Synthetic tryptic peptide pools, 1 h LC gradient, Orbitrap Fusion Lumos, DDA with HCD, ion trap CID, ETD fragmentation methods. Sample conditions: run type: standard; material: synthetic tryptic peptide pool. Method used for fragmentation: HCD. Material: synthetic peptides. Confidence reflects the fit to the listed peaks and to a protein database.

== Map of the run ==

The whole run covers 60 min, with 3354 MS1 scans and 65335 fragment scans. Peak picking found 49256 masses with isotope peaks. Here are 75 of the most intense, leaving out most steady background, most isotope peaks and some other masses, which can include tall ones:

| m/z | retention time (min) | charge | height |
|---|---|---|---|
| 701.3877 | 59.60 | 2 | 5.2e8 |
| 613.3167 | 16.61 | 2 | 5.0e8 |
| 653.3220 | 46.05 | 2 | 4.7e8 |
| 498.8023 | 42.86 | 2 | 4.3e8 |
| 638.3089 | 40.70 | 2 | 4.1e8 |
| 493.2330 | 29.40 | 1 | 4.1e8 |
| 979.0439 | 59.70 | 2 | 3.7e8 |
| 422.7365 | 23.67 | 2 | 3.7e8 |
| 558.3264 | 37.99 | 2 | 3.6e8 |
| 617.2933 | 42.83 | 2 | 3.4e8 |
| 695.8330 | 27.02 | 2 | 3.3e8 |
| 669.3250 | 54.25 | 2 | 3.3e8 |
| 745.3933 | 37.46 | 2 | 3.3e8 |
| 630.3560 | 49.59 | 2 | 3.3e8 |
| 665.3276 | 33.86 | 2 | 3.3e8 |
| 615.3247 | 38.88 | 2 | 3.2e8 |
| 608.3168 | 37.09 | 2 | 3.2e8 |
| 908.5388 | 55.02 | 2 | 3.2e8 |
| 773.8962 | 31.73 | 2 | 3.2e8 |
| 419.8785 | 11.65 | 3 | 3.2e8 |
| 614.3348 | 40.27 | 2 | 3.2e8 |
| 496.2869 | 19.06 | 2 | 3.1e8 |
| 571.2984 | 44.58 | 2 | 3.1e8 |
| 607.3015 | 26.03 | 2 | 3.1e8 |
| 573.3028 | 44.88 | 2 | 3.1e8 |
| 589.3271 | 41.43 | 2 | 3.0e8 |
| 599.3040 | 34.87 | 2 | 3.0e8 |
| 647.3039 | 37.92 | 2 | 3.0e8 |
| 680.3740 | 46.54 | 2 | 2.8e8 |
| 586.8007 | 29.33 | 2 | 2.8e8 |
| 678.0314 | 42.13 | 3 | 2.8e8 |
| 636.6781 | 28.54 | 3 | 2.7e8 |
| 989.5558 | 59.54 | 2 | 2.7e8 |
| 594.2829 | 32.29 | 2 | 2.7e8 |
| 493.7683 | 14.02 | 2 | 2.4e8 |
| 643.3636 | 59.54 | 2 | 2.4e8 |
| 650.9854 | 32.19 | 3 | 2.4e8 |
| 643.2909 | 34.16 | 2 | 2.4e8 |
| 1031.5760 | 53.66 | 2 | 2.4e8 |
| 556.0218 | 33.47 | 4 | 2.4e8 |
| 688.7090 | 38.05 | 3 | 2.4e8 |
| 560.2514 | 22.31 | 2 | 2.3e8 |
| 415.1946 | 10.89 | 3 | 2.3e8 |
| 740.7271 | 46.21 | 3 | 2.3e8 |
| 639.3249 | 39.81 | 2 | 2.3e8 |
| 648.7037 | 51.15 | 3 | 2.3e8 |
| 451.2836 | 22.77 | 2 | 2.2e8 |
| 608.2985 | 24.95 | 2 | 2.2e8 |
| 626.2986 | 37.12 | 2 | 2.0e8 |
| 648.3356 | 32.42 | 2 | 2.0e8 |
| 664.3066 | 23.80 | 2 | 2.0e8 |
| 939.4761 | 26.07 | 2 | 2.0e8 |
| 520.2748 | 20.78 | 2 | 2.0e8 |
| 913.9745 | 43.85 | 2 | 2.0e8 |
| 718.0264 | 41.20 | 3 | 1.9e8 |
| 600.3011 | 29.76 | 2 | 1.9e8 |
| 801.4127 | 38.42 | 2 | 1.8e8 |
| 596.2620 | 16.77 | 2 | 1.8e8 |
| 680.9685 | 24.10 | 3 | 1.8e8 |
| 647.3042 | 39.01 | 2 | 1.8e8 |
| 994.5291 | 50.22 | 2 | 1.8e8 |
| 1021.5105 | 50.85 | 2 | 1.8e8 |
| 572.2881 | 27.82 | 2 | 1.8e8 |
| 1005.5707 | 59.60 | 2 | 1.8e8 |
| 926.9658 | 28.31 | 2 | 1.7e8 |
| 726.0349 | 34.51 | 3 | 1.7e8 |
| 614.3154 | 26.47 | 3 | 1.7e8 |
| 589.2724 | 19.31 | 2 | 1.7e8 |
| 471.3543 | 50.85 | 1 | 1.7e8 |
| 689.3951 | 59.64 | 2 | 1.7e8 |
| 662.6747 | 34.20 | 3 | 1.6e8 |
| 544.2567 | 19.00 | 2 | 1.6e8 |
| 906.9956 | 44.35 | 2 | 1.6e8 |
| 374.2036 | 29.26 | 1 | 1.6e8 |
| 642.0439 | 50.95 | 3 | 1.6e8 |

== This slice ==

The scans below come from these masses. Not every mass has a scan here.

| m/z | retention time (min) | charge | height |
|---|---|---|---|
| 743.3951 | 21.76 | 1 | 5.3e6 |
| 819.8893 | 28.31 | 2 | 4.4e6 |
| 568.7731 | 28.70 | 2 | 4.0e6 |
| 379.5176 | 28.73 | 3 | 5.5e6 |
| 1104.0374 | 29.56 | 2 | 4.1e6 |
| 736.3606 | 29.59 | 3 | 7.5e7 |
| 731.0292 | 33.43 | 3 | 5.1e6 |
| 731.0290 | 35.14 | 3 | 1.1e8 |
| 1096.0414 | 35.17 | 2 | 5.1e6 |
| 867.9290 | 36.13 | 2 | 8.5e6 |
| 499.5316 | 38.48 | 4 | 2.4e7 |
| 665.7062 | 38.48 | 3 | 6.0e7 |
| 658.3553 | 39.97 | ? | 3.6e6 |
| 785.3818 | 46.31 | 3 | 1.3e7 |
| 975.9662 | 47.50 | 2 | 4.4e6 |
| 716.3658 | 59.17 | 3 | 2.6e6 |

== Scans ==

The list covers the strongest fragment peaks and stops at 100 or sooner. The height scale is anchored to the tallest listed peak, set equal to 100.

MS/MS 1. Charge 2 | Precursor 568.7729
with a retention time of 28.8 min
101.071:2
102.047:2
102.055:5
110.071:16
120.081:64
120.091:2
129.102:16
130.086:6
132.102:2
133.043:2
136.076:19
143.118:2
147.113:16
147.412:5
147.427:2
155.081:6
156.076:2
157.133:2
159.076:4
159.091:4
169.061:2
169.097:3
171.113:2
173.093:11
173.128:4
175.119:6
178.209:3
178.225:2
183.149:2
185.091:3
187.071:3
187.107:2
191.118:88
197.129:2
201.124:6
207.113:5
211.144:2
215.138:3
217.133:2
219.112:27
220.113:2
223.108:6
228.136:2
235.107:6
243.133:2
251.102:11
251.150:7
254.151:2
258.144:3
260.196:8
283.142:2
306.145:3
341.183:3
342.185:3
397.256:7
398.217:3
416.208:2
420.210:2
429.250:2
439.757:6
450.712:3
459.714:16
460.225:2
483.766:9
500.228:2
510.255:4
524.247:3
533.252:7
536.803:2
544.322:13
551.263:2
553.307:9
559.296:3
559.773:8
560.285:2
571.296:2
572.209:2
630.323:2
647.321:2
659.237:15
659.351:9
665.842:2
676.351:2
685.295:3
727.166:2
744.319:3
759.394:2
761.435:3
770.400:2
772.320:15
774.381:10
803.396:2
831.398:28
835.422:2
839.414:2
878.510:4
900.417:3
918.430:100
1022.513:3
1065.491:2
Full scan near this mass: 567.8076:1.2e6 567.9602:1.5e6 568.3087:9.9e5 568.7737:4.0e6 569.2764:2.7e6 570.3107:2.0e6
Rank 1: AFSGDDFHIK, 99%
Annotation:
110.071: immonium H
120.081: immonium F
129.102: y1-18
130.086: y1-17
147.113: y1
191.118: a2
207.113: int. FS-28
219.112: b2
220.113: b2 M+1
235.107: int. FS
251.150: int. HI
260.196: y2
306.145: b3
397.256: y3
398.217: int. FHI
416.208: y7^2
450.712: y8-18^2
459.714: y8^2
524.247: y9-18^2
533.252: y9^2
544.322: y4
659.351: y5
774.381: y6
831.398: y7
900.417: y8-18
918.430: y8
1065.491: y9

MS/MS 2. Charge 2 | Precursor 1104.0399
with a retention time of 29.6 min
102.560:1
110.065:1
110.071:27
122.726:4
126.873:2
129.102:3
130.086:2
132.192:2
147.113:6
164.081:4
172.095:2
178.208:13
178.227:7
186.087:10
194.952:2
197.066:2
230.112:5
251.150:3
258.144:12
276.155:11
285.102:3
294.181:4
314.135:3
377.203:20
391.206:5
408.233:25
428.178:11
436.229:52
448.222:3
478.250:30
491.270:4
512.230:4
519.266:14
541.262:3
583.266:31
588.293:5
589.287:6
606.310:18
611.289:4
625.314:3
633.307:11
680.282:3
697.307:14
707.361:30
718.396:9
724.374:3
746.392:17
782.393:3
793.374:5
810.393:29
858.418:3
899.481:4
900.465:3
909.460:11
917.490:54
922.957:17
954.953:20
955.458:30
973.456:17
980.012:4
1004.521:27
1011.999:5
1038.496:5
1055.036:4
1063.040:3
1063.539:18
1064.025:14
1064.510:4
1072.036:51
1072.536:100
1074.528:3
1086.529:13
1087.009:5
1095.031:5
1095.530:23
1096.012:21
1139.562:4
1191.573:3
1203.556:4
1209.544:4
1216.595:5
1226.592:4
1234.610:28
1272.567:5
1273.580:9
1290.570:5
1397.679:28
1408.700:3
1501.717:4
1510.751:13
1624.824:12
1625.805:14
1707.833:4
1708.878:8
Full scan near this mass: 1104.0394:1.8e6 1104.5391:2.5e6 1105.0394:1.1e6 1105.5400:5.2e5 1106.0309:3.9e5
Rank 1: ANLHM[+15.9949]NLYETSPLTQTTEK, 99%
Annotation:
110.071: immonium H
129.102: y1-18
130.086: y1-17
147.113: y1
186.087: b2
230.112: int. TQ
251.150: int. LH
258.144: y2-18
276.155: y2
285.102: int. HM[+15.9949]
377.203: y3
408.233: a4
436.229: b4
478.250: y4
512.230: int. NLHM[+15.9949]
519.266: b5-64
583.266: b5
588.293: y5-18
589.287: y5-17
606.310: y5
633.307: b6-64
680.282: b6-17
697.307: b6
707.361: y6
746.392: b7-64
782.393: a7
793.374: b7-17
810.393: b7
899.481: y8-18
900.465: y8-17
909.460: b8-64
917.490: y8
922.957: y16-64^2
954.953: y16^2
955.458: y16^2 M+1
973.456: b8
1004.521: y9
1038.496: b9-64
1072.036: parent-64^2
1072.536: parent-64^2 M+1
1095.031: parent-18^2
1095.530: parent-17^2
1139.562: b10-64
1203.556: b10
1216.595: y11-18
1226.592: b11-64
1234.610: y11
1272.567: b11-18
1290.570: b11
1397.679: y12
1510.751: y13
1707.833: y15-64

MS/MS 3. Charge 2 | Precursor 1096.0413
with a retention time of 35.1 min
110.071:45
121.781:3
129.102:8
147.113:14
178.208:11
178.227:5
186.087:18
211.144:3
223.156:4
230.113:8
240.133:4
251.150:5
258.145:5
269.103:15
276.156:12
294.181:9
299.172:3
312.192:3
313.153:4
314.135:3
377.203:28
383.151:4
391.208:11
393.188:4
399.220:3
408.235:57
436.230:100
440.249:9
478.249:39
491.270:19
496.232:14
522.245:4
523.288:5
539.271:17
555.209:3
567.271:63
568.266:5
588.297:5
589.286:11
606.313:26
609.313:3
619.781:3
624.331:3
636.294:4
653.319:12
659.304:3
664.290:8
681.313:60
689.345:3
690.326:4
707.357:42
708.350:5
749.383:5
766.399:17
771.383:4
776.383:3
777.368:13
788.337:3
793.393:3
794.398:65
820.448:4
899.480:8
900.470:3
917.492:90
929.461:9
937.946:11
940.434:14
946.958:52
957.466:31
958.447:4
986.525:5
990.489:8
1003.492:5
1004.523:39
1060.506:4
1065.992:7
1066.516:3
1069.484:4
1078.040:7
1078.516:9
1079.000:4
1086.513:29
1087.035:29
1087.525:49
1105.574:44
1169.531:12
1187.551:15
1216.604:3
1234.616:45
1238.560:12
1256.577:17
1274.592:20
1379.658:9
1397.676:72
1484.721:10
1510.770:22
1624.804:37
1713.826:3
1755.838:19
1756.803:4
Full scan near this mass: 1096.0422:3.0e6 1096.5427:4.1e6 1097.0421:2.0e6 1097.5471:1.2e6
Relative to scan 2, this peptide measures about 16.00 Da lighter. Recurring here: scan 2's y4, y5, y6, y8, y9, y11, y12 and y13. Moved by the same mass: that scan's b5 to 567.271, b6 to 681.313, b7 to 794.398, b8 to 957.466, b10 to 1187.551.
Rank 1: ANLHMNLYETSPLTQTTEK, 99%
Annotation:
110.071: immonium H
129.102: y1-18
147.113: y1
186.087: b2
211.144: int. PL
223.156: int. LH-28
230.113: int. TQ
251.150: int. LH
258.145: y2-18
269.103: int. HM
276.156: y2
294.181: int. PLT-18
299.172: b3
312.192: int. PLT
377.203: y3
383.151: int. HMN
399.220: int. TSPL
408.235: a4
436.230: b4
440.249: int. PLTQ
478.249: y4
496.232: int. NLHM
522.245: int. MNLY
539.271: a5
567.271: b5
568.266: b5 M+1
588.297: y5-18
589.286: y5-17
606.313: y5
653.319: a6
664.290: b6-17
681.313: b6
689.345: y6-18
690.326: y6-17
707.357: y6
708.350: y6 M+1
766.399: a7
776.383: b7-18
777.368: b7-17
793.393: b14^2
794.398: b7
820.448: y7
899.480: y8-18
900.470: y8-17
917.492: y8
929.461: a8
937.946: y16-18^2
940.434: b8-17
946.958: y16^2
957.466: b8
986.525: y9-18
1003.492: y17^2
1004.523: y9
1069.484: b9-17
1086.513: b9
1087.035: parent-18^2
1087.525: parent-17^2
1105.574: y10
1169.531: b10-18
1187.551: b10
1216.604: y11-18
1234.616: y11
1256.577: b11-18
1274.592: b11
1379.658: y12-18
1397.676: y12
1484.721: b13
1510.770: y13
1624.804: y14
1713.826: b15
1755.838: y15

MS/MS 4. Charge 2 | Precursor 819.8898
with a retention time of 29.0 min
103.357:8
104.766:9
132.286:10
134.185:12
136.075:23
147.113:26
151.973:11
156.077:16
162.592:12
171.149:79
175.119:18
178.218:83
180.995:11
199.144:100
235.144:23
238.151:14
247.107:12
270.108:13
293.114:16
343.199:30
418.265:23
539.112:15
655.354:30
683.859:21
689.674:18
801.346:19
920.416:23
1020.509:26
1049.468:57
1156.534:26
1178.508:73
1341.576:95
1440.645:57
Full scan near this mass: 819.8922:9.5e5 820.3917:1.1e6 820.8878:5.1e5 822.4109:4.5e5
Rank 1: VVVYEEEEEDGTLK, 99%
Annotation:
136.075: immonium Y
147.113: y1
171.149: a2
199.144: b2
293.114: int. YE
418.265: y4
920.416: y8
1049.468: y9
1178.508: y10
1341.576: y11
1440.645: y12

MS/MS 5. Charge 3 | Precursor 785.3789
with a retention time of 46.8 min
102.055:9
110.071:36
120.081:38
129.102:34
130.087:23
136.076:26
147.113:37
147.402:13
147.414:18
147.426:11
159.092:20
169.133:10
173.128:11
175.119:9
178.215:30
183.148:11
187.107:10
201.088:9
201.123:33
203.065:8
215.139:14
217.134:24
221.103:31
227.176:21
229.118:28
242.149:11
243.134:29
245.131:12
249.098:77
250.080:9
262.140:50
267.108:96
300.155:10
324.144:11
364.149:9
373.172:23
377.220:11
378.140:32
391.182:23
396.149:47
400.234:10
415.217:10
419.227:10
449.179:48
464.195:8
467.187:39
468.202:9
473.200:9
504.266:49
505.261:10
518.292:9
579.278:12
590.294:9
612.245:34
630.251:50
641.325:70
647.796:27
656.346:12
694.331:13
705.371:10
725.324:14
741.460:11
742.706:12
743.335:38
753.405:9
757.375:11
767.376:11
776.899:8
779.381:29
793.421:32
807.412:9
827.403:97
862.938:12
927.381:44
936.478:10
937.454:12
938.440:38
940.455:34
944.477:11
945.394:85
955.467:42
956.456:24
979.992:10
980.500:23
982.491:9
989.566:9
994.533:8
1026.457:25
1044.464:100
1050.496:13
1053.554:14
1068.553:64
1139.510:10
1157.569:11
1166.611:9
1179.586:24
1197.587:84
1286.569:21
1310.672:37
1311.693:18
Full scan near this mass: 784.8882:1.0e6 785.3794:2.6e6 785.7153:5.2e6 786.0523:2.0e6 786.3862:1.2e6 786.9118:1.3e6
Rank 1: EHEAYLSDVIELQWHLEDK, 99%
Annotation:
102.055: a1
110.071: immonium H
129.102: y1-18
130.087: y1-17
136.076: immonium Y
147.113: y1
159.092: immonium W
173.128: int. LS-28
201.088: int. EA
201.123: int. LS
203.065: int. SD
215.139: int. IE-28
242.149: int. LQ
243.134: int. IE
249.098: b2-18
262.140: y2
267.108: b2
324.144: int. WH
364.149: int. EAY
373.172: y3-18
378.140: b3-18
391.182: y3
396.149: b3
415.217: int. LSDV
449.179: b4-18
464.195: b8-18^2
467.187: b4
473.200: b8^2
504.266: y4
505.261: y4 M+1
579.278: b10^2
590.294: y9-18^2
612.245: b5-18
630.251: b5
641.325: y5
705.371: y11^2
725.324: b6-18
743.335: b6
779.381: parent-18^3
827.403: y6
862.938: y14^2
927.381: b8-18
937.454: y7-18
938.440: y7-17
944.477: y15^2
945.394: b8
955.467: y7
956.456: y7 M+1
979.992: y16^2
1026.457: b9-18
1044.464: b9
1068.553: y8
1179.586: y9-18
1197.587: y9
1310.672: y10
1311.693: y10 M+1

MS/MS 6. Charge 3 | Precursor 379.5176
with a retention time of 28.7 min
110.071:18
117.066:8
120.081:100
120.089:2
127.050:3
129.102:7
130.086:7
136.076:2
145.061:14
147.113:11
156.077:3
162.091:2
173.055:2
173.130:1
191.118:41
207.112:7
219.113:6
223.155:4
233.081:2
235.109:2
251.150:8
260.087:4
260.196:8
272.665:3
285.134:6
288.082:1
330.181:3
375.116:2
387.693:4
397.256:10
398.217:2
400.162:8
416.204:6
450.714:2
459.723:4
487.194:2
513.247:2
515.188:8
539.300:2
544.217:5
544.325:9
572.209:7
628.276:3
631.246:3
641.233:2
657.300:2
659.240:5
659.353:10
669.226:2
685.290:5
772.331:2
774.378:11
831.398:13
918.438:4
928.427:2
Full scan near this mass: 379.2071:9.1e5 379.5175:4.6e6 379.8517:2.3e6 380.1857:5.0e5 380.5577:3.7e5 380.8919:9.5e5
The same neutral mass as scan 1, in a different charge state and at about the same time. Shared peaks include that scan's y3, y4, y5, y6, y7, y7^2, y8 and y8^2.
Rank 1: AFSGDDFHIK, 99%
Annotation:
110.071: immonium H
117.066: int. SG-28
120.081: immonium F
127.050: int. SG-18
129.102: y1-18
130.086: y1-17
145.061: int. SG
147.113: y1
173.055: int. GD
191.118: a2
207.112: int. FS-28
219.113: b2
223.155: int. HI-28
235.109: int. FS
251.150: int. HI
260.087: int. SGD
260.196: y2
272.665: y4^2
285.134: int. FH
288.082: int. GDD
330.181: y5^2
375.116: int. SGDD
387.693: y6^2
397.256: y3
398.217: int. FHI
400.162: int. DFH
416.204: y7^2
450.714: y8-18^2
459.723: y8^2
513.247: int. DFHI
515.188: int. DDFH
544.325: y4
659.353: y5
774.378: y6
831.398: y7
918.438: y8

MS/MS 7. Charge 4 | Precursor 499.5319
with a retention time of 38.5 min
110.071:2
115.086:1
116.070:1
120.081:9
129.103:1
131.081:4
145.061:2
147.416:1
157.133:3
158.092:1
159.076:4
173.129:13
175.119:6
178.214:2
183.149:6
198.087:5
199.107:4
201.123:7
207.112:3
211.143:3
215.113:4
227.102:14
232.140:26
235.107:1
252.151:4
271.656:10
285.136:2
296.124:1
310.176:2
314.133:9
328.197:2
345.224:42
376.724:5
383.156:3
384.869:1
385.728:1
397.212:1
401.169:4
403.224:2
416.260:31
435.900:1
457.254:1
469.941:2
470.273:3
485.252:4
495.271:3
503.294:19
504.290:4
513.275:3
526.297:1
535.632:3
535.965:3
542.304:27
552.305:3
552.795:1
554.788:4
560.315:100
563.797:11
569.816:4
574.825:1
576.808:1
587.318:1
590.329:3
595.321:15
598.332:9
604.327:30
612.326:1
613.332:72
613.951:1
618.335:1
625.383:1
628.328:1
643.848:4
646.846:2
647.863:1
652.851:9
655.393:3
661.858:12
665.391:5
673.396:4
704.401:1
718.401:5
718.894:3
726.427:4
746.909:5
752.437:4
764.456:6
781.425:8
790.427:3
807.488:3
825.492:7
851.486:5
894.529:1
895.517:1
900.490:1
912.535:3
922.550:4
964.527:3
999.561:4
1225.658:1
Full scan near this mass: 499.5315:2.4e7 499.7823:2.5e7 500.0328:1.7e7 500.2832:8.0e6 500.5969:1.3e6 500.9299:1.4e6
Rank 1: SIFHLKVPESSPIGSAIGR, 99%
Annotation:
110.071: immonium H
120.081: immonium F
131.081: int. SA-28
145.061: int. GS
158.092: y1-17
159.076: int. SA
173.129: a2
175.119: y1
183.149: int. PI-28
199.107: int. PE-28
201.123: b2
211.143: int. PI
215.113: y2-17
227.102: int. PE
232.140: y2
252.151: y5^2
271.656: y6-18^2
285.136: int. FH
296.124: int. PES-18
314.133: int. PES
328.197: y3-17
345.224: y3
376.724: y8-18^2
385.728: y8^2
401.169: int. PESS
416.260: y4
457.254: a4
485.252: b4
495.271: parent-17^4
503.294: y5
504.290: y15^3
526.297: b9^2
542.304: y6-18
560.315: y6
569.816: b10^2
576.808: y12-18^2
598.332: b5
604.327: b11-18^2
613.332: b11^2
652.851: b12-18^2
655.393: y7-18
661.858: b12^2
673.396: y7
718.401: b13^2
718.894: b13^2 M+1
726.427: b6
746.909: b14^2
752.437: y8-18
781.425: b15-18^2
790.427: b15^2
807.488: b7-18
825.492: b7
922.550: b8
1225.658: b11

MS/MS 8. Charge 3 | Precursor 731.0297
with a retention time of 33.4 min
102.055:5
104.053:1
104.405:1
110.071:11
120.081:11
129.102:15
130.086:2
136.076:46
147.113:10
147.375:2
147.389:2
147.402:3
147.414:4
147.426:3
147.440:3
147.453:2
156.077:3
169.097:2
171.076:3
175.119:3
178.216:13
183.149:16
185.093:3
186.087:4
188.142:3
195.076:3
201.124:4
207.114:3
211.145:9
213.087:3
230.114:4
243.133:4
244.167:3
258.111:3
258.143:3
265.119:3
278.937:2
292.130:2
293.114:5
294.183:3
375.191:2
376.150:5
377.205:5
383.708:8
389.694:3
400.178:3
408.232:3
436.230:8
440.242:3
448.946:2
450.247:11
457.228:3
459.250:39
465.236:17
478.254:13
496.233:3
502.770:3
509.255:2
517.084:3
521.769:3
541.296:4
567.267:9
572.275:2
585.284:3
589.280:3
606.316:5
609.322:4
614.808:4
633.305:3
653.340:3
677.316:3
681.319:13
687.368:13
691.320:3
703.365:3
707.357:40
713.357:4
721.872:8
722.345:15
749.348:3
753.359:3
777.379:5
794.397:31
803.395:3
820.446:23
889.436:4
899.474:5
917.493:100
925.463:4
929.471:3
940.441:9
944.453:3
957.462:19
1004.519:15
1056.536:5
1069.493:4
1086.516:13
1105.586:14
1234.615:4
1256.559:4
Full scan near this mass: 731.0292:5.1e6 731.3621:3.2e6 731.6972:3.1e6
The same neutral mass as scan 3, at another charge, but 2 min earlier. The peaks in common include scan 3's y4, y5, y6, y7, y8, y9, y10 and y11.
Rank 1: ANLHMNLYETSPLTQTTEK, 99%
Annotation:
102.055: immonium E
104.053: immonium M
110.071: immonium H
129.102: y1-18
130.086: y1-17
136.076: immonium Y
147.113: y1
183.149: int. PL-28
185.093: int. SP
186.087: b2
211.145: int. PL
230.114: int. TQ
258.143: y2-18
265.119: int. YE-28
293.114: int. YE
377.205: y3
408.232: a4
436.230: b4
450.247: y8-18^2
459.250: y8^2
478.254: y4
496.233: int. NLHM
502.770: y9^2
541.296: int. PLTQT
567.267: b5
585.284: b10-18^2
589.280: y5-17
606.316: y5
677.316: b12-18^2
681.319: b6
707.357: y6
777.379: b7-17
794.397: b7
803.395: y7-17
820.446: y7
899.474: y8-18
917.493: y8
929.471: a8
940.441: b8-17
957.462: b8
1004.519: y9
1069.493: b9-17
1086.516: b9
1105.586: y10
1234.615: y11
1256.559: b11-18

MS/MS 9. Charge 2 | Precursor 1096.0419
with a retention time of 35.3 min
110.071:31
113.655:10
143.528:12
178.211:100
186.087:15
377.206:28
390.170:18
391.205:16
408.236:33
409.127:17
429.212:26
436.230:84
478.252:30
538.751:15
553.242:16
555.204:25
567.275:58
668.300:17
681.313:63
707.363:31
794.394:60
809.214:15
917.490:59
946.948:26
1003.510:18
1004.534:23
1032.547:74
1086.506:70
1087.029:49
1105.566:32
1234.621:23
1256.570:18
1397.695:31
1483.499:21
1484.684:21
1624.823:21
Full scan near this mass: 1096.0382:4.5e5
Same precursor as scan 3 and at about the same time. The peaks in common include scan 3's y8, y9, y10, y11, y12, y14, y16^2 and y17^2.
Rank 1: ANLHMNLYETSPLTQTTEK, 99%
Annotation:
110.071: immonium H
186.087: b2
377.206: y3
391.205: int. NLY
408.236: a4
436.230: b4
478.252: y4
567.275: b5
681.313: b6
707.363: y6
794.394: b7
917.490: y8
946.948: y16^2
1003.510: y17^2
1004.534: y9
1086.506: b9
1087.029: parent-18^2
1105.566: y10
1234.621: y11
1256.570: b11-18
1397.695: y12
1484.684: b13
1624.823: y14

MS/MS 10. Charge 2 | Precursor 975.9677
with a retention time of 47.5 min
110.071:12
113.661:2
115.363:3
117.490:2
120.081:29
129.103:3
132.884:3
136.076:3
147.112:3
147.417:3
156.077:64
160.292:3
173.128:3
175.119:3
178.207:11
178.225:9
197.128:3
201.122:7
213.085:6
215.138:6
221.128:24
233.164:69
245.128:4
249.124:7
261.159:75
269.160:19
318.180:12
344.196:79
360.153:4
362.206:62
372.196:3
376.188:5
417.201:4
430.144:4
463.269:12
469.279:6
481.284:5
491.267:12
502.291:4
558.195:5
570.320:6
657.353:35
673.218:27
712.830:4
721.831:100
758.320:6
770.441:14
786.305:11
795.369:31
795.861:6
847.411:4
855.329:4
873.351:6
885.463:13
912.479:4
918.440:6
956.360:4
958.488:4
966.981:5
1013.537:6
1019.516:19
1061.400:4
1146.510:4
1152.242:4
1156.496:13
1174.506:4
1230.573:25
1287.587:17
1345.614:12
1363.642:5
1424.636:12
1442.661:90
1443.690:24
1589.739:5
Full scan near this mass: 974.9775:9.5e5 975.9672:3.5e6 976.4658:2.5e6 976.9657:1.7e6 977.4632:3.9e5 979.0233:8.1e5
Rank 1: FITFPDGC[+57.0215]QDISTSLIH, 99%
Annotation:
110.071: immonium H
120.081: immonium F
156.077: y1
173.128: int. IS-28
197.128: int. IT-18
201.122: int. IS
213.085: int. PD
215.138: int. IT
221.128: int. TF-28
233.164: a2
245.128: int. FP
249.124: int. TF
261.159: b2
269.160: y2
344.196: b3-18
360.153: int. FPD
362.206: b3
417.201: int. DIST
430.144: int. PDGC[+57.0215]
469.279: y4
491.267: b4-18
558.195: int. PDGC[+57.0215]Q
570.320: y5
657.353: y6
673.218: int. PDGC[+57.0215]QD
712.830: y13-18^2
721.831: y13^2
770.441: y7
795.369: y14^2
795.861: y14^2 M+1
885.463: y8
1013.537: y9
1230.573: y11
1345.614: y12
1424.636: y13-18
1442.661: y13
1589.739: y14

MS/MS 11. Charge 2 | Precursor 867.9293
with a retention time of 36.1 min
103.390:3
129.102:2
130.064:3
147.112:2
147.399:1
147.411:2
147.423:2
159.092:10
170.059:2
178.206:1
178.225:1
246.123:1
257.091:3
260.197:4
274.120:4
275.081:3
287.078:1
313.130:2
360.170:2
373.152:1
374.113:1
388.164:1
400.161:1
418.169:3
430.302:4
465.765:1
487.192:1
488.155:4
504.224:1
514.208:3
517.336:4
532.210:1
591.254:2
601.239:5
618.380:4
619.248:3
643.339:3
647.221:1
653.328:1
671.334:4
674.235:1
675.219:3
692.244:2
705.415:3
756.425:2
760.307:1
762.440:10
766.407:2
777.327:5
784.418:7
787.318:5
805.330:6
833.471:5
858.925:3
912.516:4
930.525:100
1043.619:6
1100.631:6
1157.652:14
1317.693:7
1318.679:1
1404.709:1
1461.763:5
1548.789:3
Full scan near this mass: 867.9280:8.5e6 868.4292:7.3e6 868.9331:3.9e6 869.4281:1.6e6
Rank 1: SGSC[+57.0215]GGWLPAGSTSGLLK, 99%
Annotation:
129.102: y1-18
147.112: y1
159.092: immonium W
260.197: y2
275.081: int. C[+57.0215]GG
374.113: b4-18
430.302: y4
465.765: y10^2
488.155: b6-18
517.336: y5
618.380: y6
674.235: b7-18
692.244: b7
705.415: y7
762.440: y8
777.327: a8
787.318: b8-18
805.330: b8
833.471: y9
858.925: parent-18^2
912.516: y10-18
930.525: y10
1043.619: y11

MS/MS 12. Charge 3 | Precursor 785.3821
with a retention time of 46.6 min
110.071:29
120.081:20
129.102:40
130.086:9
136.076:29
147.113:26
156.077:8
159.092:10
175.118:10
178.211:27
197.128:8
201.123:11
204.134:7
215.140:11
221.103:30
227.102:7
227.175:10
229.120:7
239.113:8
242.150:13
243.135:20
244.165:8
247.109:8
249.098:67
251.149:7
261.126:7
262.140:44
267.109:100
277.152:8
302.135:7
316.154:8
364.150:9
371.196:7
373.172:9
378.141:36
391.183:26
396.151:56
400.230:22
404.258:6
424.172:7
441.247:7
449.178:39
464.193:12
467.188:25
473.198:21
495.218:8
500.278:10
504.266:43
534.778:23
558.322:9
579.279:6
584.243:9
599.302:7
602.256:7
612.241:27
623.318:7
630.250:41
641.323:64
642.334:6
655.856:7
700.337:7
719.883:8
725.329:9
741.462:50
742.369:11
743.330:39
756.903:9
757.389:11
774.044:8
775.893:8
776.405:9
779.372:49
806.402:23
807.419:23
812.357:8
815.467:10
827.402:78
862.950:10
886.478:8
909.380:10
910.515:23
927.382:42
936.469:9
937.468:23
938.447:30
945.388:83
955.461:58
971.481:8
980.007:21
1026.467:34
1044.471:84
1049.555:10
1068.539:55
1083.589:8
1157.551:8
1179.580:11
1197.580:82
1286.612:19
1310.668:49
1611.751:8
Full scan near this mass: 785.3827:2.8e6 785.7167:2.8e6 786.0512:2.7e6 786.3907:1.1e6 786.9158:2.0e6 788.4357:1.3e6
Same precursor as scan 5 and at about the same time. Shared peaks include that scan's y5, y6, y7, y8, y9, y10, y14^2 and y16^2.
Rank 1: EHEAYLSDVIELQWHLEDK, 99%
Annotation:
110.071: immonium H
129.102: y1-18
130.086: y1-17
136.076: immonium Y
147.113: y1
159.092: immonium W
201.123: int. LS
215.140: int. IE-28
239.113: a2
242.150: int. LQ
243.135: int. IE
249.098: b2-18
251.149: int. HL
262.140: y2
267.109: b2
277.152: int. YL
302.135: int. SDV
316.154: int. LSD
364.150: int. EAY
371.196: int. ELQ
373.172: y3-18
378.141: b3-18
391.183: y3
396.151: b3
449.178: b4-18
464.193: b8-18^2
467.188: b4
473.198: b8^2
495.218: int. HLED
504.266: y4
534.778: y8^2
579.279: b10^2
599.302: y9^2
602.256: a5
612.241: b5-18
623.318: y5-18
630.250: b5
641.323: y5
642.334: y5 M+1
655.856: y10^2
700.337: b12^2
725.329: b6-18
742.369: y18^3
743.330: b6
779.372: parent-18^3
806.402: y13^2
812.357: b7-18
827.402: y6
862.950: y14^2
927.382: b8-18
937.468: y7-18
938.447: y7-17
945.388: b8
955.461: y7
971.481: y16-17^2
980.007: y16^2
1026.467: b9-18
1044.471: b9
1068.539: y8
1157.551: b10
1179.580: y9-18
1197.580: y9
1286.612: b11
1310.668: y10

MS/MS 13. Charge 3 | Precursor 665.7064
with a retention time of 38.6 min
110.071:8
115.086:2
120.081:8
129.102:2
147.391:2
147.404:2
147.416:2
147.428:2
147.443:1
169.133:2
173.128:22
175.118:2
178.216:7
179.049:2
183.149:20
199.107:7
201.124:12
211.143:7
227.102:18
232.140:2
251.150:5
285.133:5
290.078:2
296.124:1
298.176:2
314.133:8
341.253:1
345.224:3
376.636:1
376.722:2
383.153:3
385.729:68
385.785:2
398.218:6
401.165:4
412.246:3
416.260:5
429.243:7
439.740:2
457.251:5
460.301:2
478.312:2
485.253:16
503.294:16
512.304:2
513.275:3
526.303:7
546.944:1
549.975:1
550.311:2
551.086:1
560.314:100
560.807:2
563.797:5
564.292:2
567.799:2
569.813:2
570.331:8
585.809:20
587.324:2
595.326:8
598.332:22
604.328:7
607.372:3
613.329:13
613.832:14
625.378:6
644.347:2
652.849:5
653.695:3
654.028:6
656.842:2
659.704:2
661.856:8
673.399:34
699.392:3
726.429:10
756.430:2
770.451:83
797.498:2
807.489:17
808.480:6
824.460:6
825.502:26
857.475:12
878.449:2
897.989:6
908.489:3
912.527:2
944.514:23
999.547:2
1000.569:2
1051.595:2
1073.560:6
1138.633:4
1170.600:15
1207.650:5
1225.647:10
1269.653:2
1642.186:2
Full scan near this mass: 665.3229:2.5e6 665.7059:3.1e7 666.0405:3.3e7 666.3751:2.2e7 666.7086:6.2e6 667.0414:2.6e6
Same neutral mass as scan 7, in a different charge state and at about the same time. The peaks in common include that scan's y1, y2, y3, y4, y5, y6, y7 and y8^2.
Rank 1: SIFHLKVPESSPIGSAIGR, 99%
Annotation:
110.071: immonium H
120.081: immonium F
173.128: a2
175.118: y1
183.149: int. PI-28
199.107: int. PE-28
201.124: b2
211.143: int. PI
227.102: int. PE
232.140: y2
251.150: int. HL
285.133: int. FH
296.124: int. PES-18
298.176: int. SPI
314.133: int. PES
341.253: int. LKV
345.224: y3
376.722: y8-18^2
385.729: y8^2
398.218: int. IFH
401.165: int. PESS
416.260: y4
429.243: y9^2
457.251: a4
478.312: int. HLKV
485.253: b4
503.294: y5
526.303: b9^2
549.975: y16^3
550.311: y16^3 M+1
560.314: y6
560.807: b10-18^2
569.813: b10^2
570.331: a5
585.809: y12^2
598.332: b5
604.328: b11-18^2
613.329: b11^2
613.832: b11^2 M+1
652.849: b12-18^2
659.704: parent-18^3
661.856: b12^2
673.399: y7
699.392: y14^2
726.429: b6
770.451: y8
797.498: a7
807.489: b7-18
808.480: b7-17
824.460: y16^2
825.502: b7
857.475: y9
897.989: y17^2
944.514: y10
1051.595: b9
1073.560: y11
1138.633: b10
1170.600: y12
1207.650: b11-18
1225.647: b11

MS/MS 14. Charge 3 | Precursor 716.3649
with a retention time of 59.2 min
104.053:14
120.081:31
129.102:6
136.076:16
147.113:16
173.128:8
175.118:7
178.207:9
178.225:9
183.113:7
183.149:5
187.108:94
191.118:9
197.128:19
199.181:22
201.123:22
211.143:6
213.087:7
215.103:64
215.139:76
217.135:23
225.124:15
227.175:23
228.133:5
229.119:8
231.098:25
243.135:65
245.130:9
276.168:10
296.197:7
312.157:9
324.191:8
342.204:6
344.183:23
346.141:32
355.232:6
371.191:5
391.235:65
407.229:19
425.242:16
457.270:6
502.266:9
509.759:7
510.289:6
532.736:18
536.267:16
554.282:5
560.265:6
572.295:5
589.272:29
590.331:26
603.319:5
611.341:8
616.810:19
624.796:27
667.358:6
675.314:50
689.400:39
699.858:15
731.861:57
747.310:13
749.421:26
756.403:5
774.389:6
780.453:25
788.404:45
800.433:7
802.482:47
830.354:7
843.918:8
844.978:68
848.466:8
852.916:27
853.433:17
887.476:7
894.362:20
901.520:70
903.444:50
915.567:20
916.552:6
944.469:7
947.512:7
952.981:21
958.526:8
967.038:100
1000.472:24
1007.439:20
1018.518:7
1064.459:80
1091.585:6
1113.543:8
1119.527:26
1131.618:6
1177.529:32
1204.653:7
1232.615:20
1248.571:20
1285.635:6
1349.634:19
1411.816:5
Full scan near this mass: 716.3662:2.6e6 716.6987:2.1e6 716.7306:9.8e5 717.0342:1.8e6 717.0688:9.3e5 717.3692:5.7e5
Rank 1: ELVTEILTALGLM[+15.9949]SC[+57.0215]SHTR, 99%
Annotation:
104.053: immonium M
175.118: y1
215.139: a2
225.124: b2-18
243.135: b2
276.168: y2
324.191: b3-18
342.204: b3
344.183: int. TEI
355.232: int. ALGL
425.242: b4-18
457.270: int. TEIL
532.736: y9^2
554.282: b5-18
572.295: b5
589.272: y10^2
624.796: y11^2
667.358: b6-18
675.314: y12^2
699.858: y13-64^2
731.861: y13^2
747.310: y6
756.403: y14-64^2
780.453: b7-18
788.404: y14^2
830.354: y7-64
843.918: y15-18^2
852.916: y15^2
894.362: y7
903.444: y16^2
944.469: y17-17^2
952.981: y17^2
1000.472: y9-64
1007.439: y8
1064.459: y9
1113.543: y10-64
1177.529: y10
1248.571: y11
1285.635: y12-64
1349.634: y12

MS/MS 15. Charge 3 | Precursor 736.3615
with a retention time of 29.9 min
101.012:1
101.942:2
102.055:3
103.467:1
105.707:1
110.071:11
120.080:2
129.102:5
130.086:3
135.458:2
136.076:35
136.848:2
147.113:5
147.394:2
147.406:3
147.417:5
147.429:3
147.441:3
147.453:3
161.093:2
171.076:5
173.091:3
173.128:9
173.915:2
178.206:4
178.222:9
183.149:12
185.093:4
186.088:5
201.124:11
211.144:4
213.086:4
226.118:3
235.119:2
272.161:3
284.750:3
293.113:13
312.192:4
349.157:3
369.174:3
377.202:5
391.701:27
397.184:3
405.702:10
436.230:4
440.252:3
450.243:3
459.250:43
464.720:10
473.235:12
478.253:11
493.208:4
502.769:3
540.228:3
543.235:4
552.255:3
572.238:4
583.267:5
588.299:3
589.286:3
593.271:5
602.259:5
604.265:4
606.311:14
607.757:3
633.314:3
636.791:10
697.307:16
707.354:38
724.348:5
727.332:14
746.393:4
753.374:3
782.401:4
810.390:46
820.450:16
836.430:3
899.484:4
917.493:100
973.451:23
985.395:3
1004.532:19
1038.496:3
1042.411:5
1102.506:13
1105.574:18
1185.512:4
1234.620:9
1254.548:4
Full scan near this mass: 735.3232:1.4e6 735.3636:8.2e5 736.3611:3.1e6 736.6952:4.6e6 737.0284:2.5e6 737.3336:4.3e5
The same neutral mass as scan 2, at another charge and at about the same time. Shared peaks include scan 2's y1, y3, y4, y5, y6, y8, y9 and y11.
Rank 1: ANLHM[+15.9949]NLYETSPLTQTTEK, 99%
Annotation:
102.055: immonium E
110.071: immonium H
129.102: y1-18
130.086: y1-17
136.076: immonium Y
147.113: y1
183.149: int. PL-28
185.093: int. SP
186.088: b2
211.144: int. PL
293.113: int. YE
312.192: int. PLT
349.157: b6^2
377.202: y3
397.184: b7-17^2
405.702: b7^2
436.230: b4
440.252: int. PLTQ
450.243: y8-18^2
459.250: y8^2
478.253: y4
502.769: y9^2
543.235: b9-17^2
583.267: b5
588.299: y5-18
589.286: y5-17
593.271: b10-18^2
606.311: y5
633.314: b6-64
636.791: b11-18^2
697.307: b6
707.354: y6
746.393: b7-64
782.401: a7
810.390: b7
820.450: y7
899.484: y8-18
917.493: y8
973.451: b8
1004.532: y9
1038.496: b9-64
1102.506: b9
1105.574: y10
1185.512: b10-18
1234.620: y11

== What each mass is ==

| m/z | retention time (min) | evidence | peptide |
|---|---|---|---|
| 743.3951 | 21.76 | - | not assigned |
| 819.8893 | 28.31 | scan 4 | VVVYEEEEEDGTLK |
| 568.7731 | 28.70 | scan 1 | AFSGDDFHIK |
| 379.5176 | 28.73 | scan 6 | AFSGDDFHIK |
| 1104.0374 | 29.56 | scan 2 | ANLHM[+15.9949]NLYETSPLTQTTEK |
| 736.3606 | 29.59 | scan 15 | ANLHM[+15.9949]NLYETSPLTQTTEK |
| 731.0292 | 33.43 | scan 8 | ANLHMNLYETSPLTQTTEK |
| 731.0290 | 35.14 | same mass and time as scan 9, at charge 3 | ANLHMNLYETSPLTQTTEK |
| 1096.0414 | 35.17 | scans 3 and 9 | ANLHMNLYETSPLTQTTEK |
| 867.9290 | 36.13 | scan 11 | SGSC[+57.0215]GGWLPAGSTSGLLK |
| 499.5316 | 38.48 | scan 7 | SIFHLKVPESSPIGSAIGR |
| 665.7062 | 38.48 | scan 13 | SIFHLKVPESSPIGSAIGR |
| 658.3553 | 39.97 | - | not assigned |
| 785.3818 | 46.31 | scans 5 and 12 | EHEAYLSDVIELQWHLEDK |
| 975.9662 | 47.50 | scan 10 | FITFPDGC[+57.0215]QDISTSLIH |
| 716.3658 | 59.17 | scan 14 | ELVTEILTALGLM[+15.9949]SC[+57.0215]SHTR |